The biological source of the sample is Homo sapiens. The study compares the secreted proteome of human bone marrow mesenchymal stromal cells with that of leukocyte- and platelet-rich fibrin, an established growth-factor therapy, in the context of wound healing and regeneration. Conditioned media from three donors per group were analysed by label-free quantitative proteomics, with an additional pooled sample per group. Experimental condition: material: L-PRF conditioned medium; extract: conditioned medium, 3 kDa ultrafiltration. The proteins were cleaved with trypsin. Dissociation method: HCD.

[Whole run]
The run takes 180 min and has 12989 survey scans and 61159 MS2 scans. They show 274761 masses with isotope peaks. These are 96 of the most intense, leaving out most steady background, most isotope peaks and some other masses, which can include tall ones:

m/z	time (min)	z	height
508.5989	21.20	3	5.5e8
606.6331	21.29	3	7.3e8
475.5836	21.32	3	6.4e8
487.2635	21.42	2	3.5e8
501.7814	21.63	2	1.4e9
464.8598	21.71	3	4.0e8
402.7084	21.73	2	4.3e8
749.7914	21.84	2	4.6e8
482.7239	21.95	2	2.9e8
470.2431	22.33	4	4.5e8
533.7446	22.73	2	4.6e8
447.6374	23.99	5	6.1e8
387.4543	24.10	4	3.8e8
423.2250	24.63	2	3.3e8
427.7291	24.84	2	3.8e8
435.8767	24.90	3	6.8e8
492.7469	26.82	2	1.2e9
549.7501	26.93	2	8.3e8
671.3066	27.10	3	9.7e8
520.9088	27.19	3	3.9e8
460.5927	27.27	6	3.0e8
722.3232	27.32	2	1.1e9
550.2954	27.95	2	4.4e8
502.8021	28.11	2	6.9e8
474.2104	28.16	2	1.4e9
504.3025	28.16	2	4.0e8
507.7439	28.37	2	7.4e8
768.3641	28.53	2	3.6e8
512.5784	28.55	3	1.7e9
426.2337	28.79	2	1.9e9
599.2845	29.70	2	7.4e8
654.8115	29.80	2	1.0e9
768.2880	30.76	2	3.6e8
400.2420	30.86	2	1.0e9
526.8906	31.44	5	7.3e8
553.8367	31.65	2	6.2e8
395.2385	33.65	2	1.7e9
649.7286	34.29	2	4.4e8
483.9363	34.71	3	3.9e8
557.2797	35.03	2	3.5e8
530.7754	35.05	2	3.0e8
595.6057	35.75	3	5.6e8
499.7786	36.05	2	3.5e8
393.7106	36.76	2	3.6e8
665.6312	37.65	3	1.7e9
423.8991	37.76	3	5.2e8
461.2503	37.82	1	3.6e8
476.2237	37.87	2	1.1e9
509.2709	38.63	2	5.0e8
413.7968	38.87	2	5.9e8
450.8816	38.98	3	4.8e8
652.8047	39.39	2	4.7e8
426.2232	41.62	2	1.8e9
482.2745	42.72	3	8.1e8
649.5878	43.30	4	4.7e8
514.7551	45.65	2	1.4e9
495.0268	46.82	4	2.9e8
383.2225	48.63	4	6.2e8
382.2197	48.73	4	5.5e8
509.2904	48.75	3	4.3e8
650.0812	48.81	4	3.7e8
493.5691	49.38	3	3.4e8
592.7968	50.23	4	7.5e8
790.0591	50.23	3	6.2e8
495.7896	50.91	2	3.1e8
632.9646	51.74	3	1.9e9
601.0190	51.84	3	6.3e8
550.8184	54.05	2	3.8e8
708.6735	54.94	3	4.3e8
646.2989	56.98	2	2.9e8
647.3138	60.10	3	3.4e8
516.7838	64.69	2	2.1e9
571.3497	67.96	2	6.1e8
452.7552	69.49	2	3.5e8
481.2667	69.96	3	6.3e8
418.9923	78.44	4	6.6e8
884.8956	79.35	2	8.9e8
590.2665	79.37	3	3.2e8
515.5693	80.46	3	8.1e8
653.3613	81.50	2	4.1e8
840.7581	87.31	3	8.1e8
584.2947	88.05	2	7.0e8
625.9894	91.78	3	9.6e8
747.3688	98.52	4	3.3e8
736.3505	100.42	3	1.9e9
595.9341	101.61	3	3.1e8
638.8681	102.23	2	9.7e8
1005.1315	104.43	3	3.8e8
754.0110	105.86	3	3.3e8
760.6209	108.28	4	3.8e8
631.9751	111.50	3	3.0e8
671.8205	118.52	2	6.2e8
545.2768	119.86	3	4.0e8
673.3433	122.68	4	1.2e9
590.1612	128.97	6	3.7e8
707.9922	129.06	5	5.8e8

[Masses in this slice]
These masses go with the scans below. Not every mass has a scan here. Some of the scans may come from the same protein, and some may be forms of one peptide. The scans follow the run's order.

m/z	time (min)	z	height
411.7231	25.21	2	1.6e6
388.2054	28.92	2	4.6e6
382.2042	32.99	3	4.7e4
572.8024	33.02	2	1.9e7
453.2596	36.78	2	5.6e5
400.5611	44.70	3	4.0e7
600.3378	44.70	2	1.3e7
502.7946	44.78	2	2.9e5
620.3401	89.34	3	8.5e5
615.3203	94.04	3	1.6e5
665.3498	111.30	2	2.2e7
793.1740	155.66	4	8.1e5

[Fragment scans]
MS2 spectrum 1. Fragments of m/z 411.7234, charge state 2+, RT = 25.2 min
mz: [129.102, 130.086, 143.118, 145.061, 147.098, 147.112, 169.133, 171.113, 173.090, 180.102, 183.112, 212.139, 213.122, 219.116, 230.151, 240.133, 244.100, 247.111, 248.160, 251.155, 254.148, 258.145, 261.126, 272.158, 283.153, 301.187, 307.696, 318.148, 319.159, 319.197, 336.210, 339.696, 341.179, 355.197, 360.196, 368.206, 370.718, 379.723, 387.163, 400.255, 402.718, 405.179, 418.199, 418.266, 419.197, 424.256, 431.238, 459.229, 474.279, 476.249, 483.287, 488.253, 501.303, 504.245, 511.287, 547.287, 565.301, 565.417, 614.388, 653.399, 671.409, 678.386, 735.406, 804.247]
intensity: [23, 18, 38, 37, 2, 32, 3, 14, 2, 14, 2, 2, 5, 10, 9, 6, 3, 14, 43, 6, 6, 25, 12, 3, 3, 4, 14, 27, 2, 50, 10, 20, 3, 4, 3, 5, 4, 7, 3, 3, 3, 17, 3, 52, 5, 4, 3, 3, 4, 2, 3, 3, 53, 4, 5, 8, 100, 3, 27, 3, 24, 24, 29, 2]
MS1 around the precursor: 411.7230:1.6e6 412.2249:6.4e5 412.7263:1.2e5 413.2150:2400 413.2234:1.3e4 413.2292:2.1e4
Peak assignments: 147.112 y1 +K, 248.160 y2 +T, 319.197 y3 +A, 418.266 y4 +V, 565.301 y5 +M(+15.99), 283.153 y5++, 678.386 y6 +L, 339.696 y6++, 735.406 y7 +G, 368.206 y7++, 145.061 b2 +SG, 258.145 b3 +L, 405.179 b4 +M(+15.99), 504.245 b5 +V, 129.102 y1-H2O, 130.086 y1-NH3, 301.187 y3-H2O, 400.255 y4-H2O, 501.303 y5-CH4SO, 547.287 y5-H2O, 251.155 y5-CH4SO++, 614.388 y6-CH4SO, 307.696 y6-CH4SO++, 671.409 y7-CH4SO, 336.210 y7-CH4SO++, 240.133 b3-H2O, 341.179 b4-CH4SO, 511.287 b6-CH4SO, 230.151 a3, 379.723 prec-CH4SO++, 402.718 prec-H2O++, 143.118 internal-GL-CO, 171.113 internal-GL, 173.090 internal-AT, 219.116 internal-M(+15.99)V-CO, 247.111 internal-M(+15.99)V, 254.148 internal-VAT-H2O, 261.126 internal-LM(+15.99), 272.158 internal-VAT, 318.148 internal-GLM(+15.99), 360.196 internal-LM(+15.99)V, 419.197 internal-M(+15.99)VAT
Call: SGLM(+15.99)VATK
Confidence in the match: secure
Protein: Fibronectin (FN1, P02751)

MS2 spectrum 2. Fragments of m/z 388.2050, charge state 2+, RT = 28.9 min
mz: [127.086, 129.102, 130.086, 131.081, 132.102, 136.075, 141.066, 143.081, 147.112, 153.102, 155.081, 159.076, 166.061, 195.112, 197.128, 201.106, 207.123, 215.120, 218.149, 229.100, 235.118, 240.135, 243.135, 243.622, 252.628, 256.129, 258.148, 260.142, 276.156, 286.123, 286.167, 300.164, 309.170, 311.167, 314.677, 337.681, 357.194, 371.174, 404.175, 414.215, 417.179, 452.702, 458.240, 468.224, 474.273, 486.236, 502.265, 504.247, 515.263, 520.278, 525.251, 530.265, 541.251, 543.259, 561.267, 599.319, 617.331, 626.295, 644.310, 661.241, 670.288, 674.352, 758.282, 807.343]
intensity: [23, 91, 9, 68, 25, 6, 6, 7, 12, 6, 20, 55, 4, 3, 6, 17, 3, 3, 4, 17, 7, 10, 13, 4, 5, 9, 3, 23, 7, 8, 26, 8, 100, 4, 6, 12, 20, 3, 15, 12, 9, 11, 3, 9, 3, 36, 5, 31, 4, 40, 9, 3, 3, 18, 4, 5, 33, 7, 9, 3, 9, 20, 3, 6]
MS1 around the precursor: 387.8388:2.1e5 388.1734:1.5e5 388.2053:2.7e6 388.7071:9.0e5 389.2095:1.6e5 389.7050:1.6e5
Peak assignments: 132.102 y1 +I, 520.278 y4 +MKE, 617.331 y5 +P, 309.170 y5++, 674.352 y6 +G, 337.681 y6++, 159.076 b2 +TG, 256.129 b3 +P, 515.263 b5 +MK, 644.310 b6 +E, 243.135 y2-H2O, 502.265 y4-H2O, 599.319 y5-H2O, 300.164 y5-H2O++, 141.066 b2-H2O, 626.295 b6-H2O, 131.081 a2, 127.086 internal-GP-CO, 155.081 internal-GP, 201.106 internal-PM-CO, 229.100 internal-PM, 260.142 internal-MK, 286.123 internal-GPM, 357.194 internal-PMK, 414.215 internal-GPMK, 486.236 internal-PMKE
Call: TGPMKEI
Confidence in the match: probable
Protein: Fibronectin (FN1, P02751)

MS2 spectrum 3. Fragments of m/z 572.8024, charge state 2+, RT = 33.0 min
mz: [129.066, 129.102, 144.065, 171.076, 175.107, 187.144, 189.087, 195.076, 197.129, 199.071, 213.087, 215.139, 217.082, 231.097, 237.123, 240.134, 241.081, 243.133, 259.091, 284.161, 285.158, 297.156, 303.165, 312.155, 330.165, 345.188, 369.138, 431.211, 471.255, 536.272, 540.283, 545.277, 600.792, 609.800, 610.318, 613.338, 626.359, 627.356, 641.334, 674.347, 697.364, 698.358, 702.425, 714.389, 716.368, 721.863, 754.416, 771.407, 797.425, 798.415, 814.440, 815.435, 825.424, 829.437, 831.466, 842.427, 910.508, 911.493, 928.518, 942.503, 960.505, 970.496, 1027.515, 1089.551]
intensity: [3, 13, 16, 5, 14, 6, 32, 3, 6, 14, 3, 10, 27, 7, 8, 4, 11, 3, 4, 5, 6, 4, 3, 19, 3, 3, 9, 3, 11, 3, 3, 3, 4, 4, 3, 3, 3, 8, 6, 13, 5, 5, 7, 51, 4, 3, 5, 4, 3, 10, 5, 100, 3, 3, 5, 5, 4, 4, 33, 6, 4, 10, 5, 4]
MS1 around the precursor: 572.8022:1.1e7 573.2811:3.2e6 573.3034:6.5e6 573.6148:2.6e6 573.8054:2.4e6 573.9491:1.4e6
Peak assignments: 175.107 y2 +GV, 303.165 y3 +Q, 471.255 y5 +PA, 627.356 y6 +R, 714.389 y7 +S, 815.435 y8 +T, 928.518 y9 +L, 217.082 b2 +DT, 330.165 b3 +L, 431.211 b4 +T, 674.347 b6 +SR, 842.427 b8 +PA, 970.496 b9 +Q, 1027.515 b10 +G, 285.158 y3-H2O, 697.364 y7-NH3, 797.425 y8-H2O, 798.415 y8-NH3, 910.508 y9-H2O, 911.493 y9-NH3, 199.071 b2-H2O, 312.155 b3-H2O, 189.087 a2, 814.440 a8, 942.503 a9, 187.144 internal-TL-CO, 197.129 internal-TL-H2O, 215.139 internal-TL, 297.156 internal-PAQ, 345.188 internal-TSR
Call: DTLTSRPAQGV
Confidence in the match: secure
Protein: Fibronectin (FN1, P02751)

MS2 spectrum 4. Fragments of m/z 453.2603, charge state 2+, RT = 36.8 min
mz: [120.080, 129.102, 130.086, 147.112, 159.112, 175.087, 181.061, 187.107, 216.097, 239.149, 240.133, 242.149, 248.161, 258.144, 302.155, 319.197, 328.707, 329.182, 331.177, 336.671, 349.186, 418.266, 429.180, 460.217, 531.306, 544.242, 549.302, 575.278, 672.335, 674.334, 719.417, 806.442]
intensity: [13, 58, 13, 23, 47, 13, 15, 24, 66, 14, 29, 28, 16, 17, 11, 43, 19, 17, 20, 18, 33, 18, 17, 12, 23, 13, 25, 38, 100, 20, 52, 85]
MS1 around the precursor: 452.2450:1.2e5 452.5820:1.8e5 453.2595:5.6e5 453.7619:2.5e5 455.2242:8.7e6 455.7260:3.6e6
Compared with scan 1, the neutral mass is about 83.07 Da heavier. Recurring here: that scan's y1, y2, y3 and y4.
Peak assignments: 147.112 y1 +K, 248.161 y2 +T, 319.197 y3 +A, 418.266 y4 +V, 549.302 y5 +M, 719.417 y7 +GL, 806.442 y8 +S, 187.107 b2 +VS, 129.102 y1-H2O, 130.086 y1-NH3, 159.112 a2, 240.133 internal-SGL-H2O, 258.144 internal-SGL, 302.155 internal-GLM
Call: VSGLMVATK
Confidence in the match: secure
Protein: Fibronectin (FN1, P02751)

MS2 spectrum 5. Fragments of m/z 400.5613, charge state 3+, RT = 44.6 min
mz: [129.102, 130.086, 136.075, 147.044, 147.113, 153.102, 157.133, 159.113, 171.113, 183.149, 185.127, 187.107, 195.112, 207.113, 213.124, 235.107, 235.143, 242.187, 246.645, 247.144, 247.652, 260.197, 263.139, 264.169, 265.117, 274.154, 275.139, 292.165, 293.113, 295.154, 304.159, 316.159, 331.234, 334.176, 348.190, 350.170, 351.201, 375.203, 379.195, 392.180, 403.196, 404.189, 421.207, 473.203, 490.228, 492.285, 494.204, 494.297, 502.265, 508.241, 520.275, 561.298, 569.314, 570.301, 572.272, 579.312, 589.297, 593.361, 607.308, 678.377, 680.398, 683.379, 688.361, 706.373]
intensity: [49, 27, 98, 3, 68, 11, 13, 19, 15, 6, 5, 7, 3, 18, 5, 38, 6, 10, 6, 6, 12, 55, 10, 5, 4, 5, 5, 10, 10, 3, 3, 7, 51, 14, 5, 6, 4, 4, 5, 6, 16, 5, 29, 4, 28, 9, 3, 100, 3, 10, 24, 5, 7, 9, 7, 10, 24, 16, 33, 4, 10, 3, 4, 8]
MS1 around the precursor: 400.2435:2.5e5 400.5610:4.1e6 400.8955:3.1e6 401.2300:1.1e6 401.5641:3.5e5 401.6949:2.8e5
Peak assignments: 147.113 y1 +K, 260.197 y2 +L, 331.234 y3 +A, 494.297 y4 +Y, 247.652 y4++, 593.361 y5 +V, 680.398 y6 +S, 292.165 b2 +KY, 421.207 b3 +E, 520.275 b4 +V, 607.308 b5 +S, 304.159 b5++, 706.373 b6 +V, 129.102 y1-H2O, 130.086 y1-NH3, 242.187 y2-H2O, 274.154 b2-H2O, 275.139 b2-NH3, 403.196 b3-H2O, 502.265 b4-H2O, 589.297 b5-H2O, 295.154 b5-H2O++, 688.361 b6-H2O, 264.169 a2, 492.285 a4, 579.312 a5, 678.377 a6, 157.133 internal-AL-CO, 159.113 internal-VS-CO, 185.127 internal-AL, 187.107 internal-VS, 207.113 internal-YA-CO, 235.107 internal-YA, 235.143 internal-VY-CO, 263.139 internal-VY, 265.117 internal-YE-CO, 293.113 internal-YE, 334.176 internal-VYA, 348.190 internal-YAL, 350.170 internal-SVY, 392.180 internal-YEV, 136.075 Y immonium
Call: KYEVSVYALK
Confidence in the match: secure
Protein: Fibronectin (FN1, P02751)

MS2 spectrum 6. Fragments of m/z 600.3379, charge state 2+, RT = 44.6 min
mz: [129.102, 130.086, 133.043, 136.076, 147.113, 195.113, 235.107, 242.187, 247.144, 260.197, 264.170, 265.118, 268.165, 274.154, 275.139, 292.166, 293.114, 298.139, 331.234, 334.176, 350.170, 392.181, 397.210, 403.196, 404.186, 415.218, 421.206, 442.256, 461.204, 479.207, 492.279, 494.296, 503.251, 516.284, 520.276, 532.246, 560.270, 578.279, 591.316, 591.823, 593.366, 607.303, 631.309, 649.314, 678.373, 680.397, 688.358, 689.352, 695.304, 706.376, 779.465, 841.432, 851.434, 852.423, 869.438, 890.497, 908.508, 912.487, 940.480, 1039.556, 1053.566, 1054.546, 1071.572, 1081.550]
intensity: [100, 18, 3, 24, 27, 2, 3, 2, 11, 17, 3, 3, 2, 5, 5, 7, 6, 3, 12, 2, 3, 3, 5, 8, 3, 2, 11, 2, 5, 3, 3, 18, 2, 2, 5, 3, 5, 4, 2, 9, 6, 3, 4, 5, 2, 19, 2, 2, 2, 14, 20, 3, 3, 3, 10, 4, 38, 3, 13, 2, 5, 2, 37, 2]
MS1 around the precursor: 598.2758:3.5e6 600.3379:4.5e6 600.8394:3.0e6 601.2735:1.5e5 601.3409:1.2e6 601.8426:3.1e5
Same neutral mass as scan 5, at another charge and at about the same time. Shared peaks include that scan's b5, b6, y1, y2, y3, y4, y5 and y6.
Peak assignments: 147.113 y1 +K, 260.197 y2 +L, 331.234 y3 +A, 494.296 y4 +Y, 593.366 y5 +V, 680.397 y6 +S, 779.465 y7 +V, 908.508 y8 +E, 1071.572 y9 +Y, 292.166 b2 +KY, 421.206 b3 +E, 520.276 b4 +V, 607.303 b5 +S, 706.376 b6 +V, 869.438 b7 +Y, 940.480 b8 +A, 1053.566 b9 +L, 129.102 y1-H2O, 130.086 y1-NH3, 242.187 y2-H2O, 890.497 y8-H2O, 1054.546 y9-NH3, 274.154 b2-H2O, 275.139 b2-NH3, 403.196 b3-H2O, 503.251 b4-NH3, 689.352 b6-NH3, 851.434 b7-H2O, 264.170 a2, 492.279 a4, 912.487 a8, 591.823 prec-NH3++, 235.107 internal-YA, 265.118 internal-YE-CO, 293.114 internal-YE, 334.176 internal-VYA, 350.170 internal-SVY, 392.181 internal-YEV, 415.218 internal-EVSV, 136.076 Y immonium
Call: KYEVSVYALK
Confidence in the match: secure
Protein: Fibronectin (FN1, P02751)

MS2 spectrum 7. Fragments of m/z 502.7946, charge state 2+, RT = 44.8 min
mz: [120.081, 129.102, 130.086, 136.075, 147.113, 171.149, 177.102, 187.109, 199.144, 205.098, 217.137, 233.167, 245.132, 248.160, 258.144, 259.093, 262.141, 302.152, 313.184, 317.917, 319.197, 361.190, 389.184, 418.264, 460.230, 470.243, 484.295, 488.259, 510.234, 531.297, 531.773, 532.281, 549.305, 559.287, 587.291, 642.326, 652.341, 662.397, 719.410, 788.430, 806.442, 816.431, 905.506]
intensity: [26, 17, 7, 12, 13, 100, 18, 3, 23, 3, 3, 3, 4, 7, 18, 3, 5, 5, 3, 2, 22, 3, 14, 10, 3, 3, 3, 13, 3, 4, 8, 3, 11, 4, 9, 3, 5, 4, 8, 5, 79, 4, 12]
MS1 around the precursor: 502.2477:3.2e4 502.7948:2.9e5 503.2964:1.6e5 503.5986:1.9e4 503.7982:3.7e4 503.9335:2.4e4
Compared with scan 4, the neutral mass is about 99.07 Da heavier. Shared peaks include that scan's y1, y2, y3, y4, y5, y7 and y8.
Peak assignments: 147.113 y1 +K, 248.160 y2 +T, 319.197 y3 +A, 418.264 y4 +V, 549.305 y5 +M, 662.397 y6 +L, 719.410 y7 +G, 806.442 y8 +S, 905.506 y9 +V, 199.144 b2 +VV, 129.102 y1-H2O, 130.086 y1-NH3, 531.297 y5-H2O, 532.281 y5-NH3, 788.430 y8-H2O, 171.149 a2, 187.109 internal-VS, 217.137 internal-LM-CO, 245.132 internal-LM, 258.144 internal-SGL, 302.152 internal-GLM, 389.184 internal-SGLM
Call: VVSGLMVATK
Confidence in the match: secure
Protein: Fibronectin (FN1, P02751)

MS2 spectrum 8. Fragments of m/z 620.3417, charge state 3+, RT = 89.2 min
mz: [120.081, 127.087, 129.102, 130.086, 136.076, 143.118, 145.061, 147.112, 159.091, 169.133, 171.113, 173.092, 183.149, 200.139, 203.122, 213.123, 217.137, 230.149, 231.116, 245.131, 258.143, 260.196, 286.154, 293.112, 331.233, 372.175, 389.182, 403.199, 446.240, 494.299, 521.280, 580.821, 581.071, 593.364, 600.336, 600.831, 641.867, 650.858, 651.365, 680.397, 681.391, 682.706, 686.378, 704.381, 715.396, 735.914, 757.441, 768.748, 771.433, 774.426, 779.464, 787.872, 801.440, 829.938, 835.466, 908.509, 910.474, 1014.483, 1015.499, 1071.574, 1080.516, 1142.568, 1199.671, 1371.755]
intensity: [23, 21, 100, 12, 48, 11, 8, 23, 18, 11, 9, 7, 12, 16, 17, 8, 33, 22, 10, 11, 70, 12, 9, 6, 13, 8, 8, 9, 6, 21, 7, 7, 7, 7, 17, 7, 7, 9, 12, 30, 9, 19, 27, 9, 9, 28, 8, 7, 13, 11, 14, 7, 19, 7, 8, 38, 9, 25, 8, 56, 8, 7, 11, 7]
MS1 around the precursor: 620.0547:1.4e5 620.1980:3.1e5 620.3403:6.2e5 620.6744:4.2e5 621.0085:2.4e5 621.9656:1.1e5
Relative to scan 5, this peptide measures about 659.34 Da heavier. Shared peaks include scan 5's y1, y2, y3, y4, y5 and y6.
Peak assignments: 147.112 y1 +K, 260.196 y2 +L, 331.233 y3 +A, 494.299 y4 +Y, 593.364 y5 +V, 680.397 y6 +S, 779.464 y7 +V, 908.509 y8 +E, 1071.574 y9 +Y, 1199.671 y10 +K, 600.336 y10++, 650.858 y11++ +T, 1371.755 y12 +A, 686.378 y12++, 735.914 y13++ +V, 801.440 y14++ +M, 145.061 b2 +SG, 258.143 b3 +L, 389.182 b4 +M, 129.102 y1-H2O, 130.086 y1-NH3, 446.240 y8-NH3++, 230.149 a3, 143.118 internal-GL-CO, 171.113 internal-GL, 173.092 internal-AT, 203.122 internal-MV-CO, 217.137 internal-LM-CO, 231.116 internal-MV, 245.131 internal-LM, 293.112 internal-YE, 403.199 internal-MVAT, 136.076 Y immonium, 651.365 y11++ isotope
Call: SGLMVATKYEVSVYALK
Confidence in the match: probable
Protein: Fibronectin (FN1, P02751)

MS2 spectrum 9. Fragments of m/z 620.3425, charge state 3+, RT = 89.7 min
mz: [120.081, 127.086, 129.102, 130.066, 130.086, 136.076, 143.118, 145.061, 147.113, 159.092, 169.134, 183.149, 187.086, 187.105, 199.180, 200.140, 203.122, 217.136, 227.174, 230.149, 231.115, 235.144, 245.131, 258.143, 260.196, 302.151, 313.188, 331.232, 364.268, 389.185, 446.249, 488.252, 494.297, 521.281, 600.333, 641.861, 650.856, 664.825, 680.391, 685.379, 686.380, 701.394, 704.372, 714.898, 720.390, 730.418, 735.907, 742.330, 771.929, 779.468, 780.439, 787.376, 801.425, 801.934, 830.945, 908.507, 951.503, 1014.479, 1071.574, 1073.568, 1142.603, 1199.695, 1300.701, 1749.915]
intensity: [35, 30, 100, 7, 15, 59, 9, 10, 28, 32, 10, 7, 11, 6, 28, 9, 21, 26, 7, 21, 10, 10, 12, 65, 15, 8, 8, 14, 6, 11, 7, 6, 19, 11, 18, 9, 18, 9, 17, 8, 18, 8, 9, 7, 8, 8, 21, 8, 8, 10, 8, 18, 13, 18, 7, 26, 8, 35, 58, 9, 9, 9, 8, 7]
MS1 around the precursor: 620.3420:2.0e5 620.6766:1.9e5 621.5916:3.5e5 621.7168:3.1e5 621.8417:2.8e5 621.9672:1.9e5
Same precursor as scan 8. The peaks in common include that scan's y7, y8, y9, y10++, y11++, y12++, y13++ and y14++.
Peak assignments: 147.113 y1 +K, 260.196 y2 +L, 331.232 y3 +A, 494.297 y4 +Y, 680.391 y6 +SV, 779.468 y7 +V, 908.507 y8 +E, 1071.574 y9 +Y, 600.333 y10++ +K, 1300.701 y11 +T, 650.856 y11++, 686.380 y12++ +A, 735.907 y13++ +V, 801.425 y14++ +M, 145.061 b2 +SG, 258.143 b3 +L, 389.185 b4 +M, 488.252 b5 +V, 951.503 b9, 129.102 y1-H2O, 130.086 y1-NH3, 446.249 y8-NH3++, 641.861 y11-H2O++, 230.149 a3, 187.105 internal-VS, 203.122 internal-MV-CO, 217.136 internal-LM-CO, 231.115 internal-MV, 245.131 internal-LM, 302.151 internal-GLM, 136.076 Y immonium
Call: SGLMVATKYEVSVYALK
Confidence in the match: probable
Protein: Fibronectin (FN1, P02751)

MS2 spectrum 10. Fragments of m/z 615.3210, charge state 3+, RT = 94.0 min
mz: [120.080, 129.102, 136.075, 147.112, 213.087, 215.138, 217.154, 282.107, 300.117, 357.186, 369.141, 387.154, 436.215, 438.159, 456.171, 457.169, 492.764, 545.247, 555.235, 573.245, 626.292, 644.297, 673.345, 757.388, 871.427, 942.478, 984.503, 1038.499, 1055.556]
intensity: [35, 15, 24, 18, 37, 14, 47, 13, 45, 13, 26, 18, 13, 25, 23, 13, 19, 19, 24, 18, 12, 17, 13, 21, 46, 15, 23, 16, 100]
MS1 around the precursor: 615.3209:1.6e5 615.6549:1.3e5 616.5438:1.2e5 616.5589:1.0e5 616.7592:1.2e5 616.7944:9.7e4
Peak assignments: 217.154 y2 +VV, 644.297 b6, 757.388 b7 +I, 871.427 b8 +N, 436.215 b8++, 984.503 b9 +L, 492.764 b9++, 1055.556 b10 +A, 626.292 b6-H2O, 213.087 internal-PD, 282.107 internal-PDS-H2O, 300.117 internal-PDS, 573.245 internal-PDSSSV
Call: TGPMKEINLAPDSSSVVV
Confidence in the match: probable
Protein: Fibronectin (FN1, P02751)

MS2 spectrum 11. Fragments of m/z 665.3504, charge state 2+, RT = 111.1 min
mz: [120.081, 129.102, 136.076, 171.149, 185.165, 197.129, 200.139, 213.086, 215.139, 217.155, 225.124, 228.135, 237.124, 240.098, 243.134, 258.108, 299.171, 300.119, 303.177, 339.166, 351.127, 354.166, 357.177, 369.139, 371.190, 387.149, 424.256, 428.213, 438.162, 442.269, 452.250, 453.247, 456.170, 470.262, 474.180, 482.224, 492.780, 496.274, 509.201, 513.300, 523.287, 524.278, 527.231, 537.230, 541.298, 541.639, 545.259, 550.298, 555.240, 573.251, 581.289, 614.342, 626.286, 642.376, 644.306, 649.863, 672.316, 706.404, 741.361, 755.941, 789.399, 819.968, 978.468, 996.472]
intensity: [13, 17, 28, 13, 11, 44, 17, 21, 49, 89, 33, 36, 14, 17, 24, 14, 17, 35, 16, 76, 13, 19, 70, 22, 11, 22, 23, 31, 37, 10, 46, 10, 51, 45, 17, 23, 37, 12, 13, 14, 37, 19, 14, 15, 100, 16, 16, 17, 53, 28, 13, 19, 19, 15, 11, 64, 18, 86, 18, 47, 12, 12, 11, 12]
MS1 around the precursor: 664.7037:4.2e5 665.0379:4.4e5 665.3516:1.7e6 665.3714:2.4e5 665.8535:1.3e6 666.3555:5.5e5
Relative to scan 10, the neutral mass is about 514.25 Da lighter. Shared peaks include that scan's y2. Shifted by that mass: scan 10's b7 to 243.134 (b2 here), b8 to 357.177 (b3 here), b10 to 541.298 (b5 here).
Peak assignments: 217.155 y2 +VV, 789.399 y8, 243.134 b2 +EI, 357.177 b3 +N, 470.262 b4 +L, 541.298 b5 +A, 225.124 b2-H2O, 339.166 b3-H2O, 452.250 b4-H2O, 523.287 b5-H2O, 996.472 b10-H2O, 215.139 a2, 442.269 a4, 513.300 a5, 299.171 internal-NLA, 300.119 internal-PDS, 387.149 internal-PDSS, 474.180 internal-PDSSS, 573.251 internal-PDSSSV
Call: EINLAPDSSSVVV
Confidence in the match: probable
Protein: Fibronectin (FN1, P02751)

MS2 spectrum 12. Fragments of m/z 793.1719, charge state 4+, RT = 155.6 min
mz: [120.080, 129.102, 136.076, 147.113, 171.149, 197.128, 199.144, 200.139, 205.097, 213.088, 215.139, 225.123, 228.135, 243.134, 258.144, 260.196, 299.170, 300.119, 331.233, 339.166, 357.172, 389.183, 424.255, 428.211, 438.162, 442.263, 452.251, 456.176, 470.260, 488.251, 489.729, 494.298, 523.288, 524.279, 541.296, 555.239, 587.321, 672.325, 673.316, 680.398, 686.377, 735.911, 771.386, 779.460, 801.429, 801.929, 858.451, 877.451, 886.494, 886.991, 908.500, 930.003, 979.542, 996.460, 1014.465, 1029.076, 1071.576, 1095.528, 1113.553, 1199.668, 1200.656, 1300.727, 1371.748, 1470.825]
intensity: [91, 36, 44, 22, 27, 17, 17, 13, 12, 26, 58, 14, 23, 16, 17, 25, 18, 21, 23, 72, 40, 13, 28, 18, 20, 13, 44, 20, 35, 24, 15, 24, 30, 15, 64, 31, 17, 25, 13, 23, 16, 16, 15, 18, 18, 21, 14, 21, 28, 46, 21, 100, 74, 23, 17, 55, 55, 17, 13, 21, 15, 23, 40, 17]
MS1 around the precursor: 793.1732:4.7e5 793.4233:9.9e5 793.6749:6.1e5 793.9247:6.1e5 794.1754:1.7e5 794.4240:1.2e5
Compared with scan 9, this peptide measures about 1310.65 Da heavier. The peaks in common include that scan's y6, y7, y8, y9, y11, y12++, y13++ and y14++.
Peak assignments: 147.113 y1 +K, 260.196 y2 +L, 331.233 y3 +A, 494.298 y4 +Y, 680.398 y6 +SV, 779.460 y7 +V, 908.500 y8 +E, 1071.576 y9 +Y, 1199.668 y10 +K, 1300.727 y11 +T, 1371.748 y12 +A, 686.377 y12++, 1470.825 y13 +V, 735.911 y13++, 801.429 y14++ +M, 886.494 y16++ +GL, 930.003 y17++ +S, 979.542 y18++ +V, 1029.076 y19++ +V, 243.134 b2 +EI, 357.172 b3 +N, 470.260 b4 +L, 541.296 b5 +A, 1014.465 b10, 1113.553 b11 +V, 129.102 y1-H2O, 1200.656 y23-NH3++, 225.123 b2-H2O, 339.166 b3-H2O, 452.251 b4-H2O, 523.288 b5-H2O, 524.279 b5-NH3, 996.460 b10-H2O, 1095.528 b11-H2O, 215.139 a2, 442.263 a4, 171.149 internal-VV-CO, 199.144 internal-VV, 200.139 internal-IN-CO, 213.088 internal-PD, 228.135 internal-IN, 258.144 internal-SGL, 299.170 internal-NLA, 300.119 internal-PDS, 389.183 internal-SGLM, 136.076 Y immonium, 801.929 y14++ isotope, 886.991 y16++ isotope
Call: EINLAPDSSSVVVSGLMVATKYEVSVYALK
Confidence in the match: secure
Protein: Fibronectin (FN1, P02751)

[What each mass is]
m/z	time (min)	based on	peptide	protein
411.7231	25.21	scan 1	SGLM(+15.99)VATK	FN1
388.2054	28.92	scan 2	TGPMKEI	FN1
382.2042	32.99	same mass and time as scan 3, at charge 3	DTLTSRPAQGV	FN1
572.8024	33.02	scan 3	DTLTSRPAQGV	FN1
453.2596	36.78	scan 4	VSGLMVATK	FN1
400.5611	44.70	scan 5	KYEVSVYALK	FN1
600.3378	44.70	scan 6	KYEVSVYALK	FN1
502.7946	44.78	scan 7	VVSGLMVATK	FN1
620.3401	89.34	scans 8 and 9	SGLMVATKYEVSVYALK	FN1
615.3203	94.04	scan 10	TGPMKEINLAPDSSSVVV	FN1
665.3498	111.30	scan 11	EINLAPDSSSVVV	FN1
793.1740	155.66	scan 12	EINLAPDSSSVVVSGLMVATKYEVSVYALK	FN1

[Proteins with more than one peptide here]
- Scans 1, 2, 3, 4, 5, 6, 7, 8, 9, 10, 11 and 12: 10 peptides of Fibronectin (FN1, P02751). These scans cover residues 1853-1898 of its 2477 residues.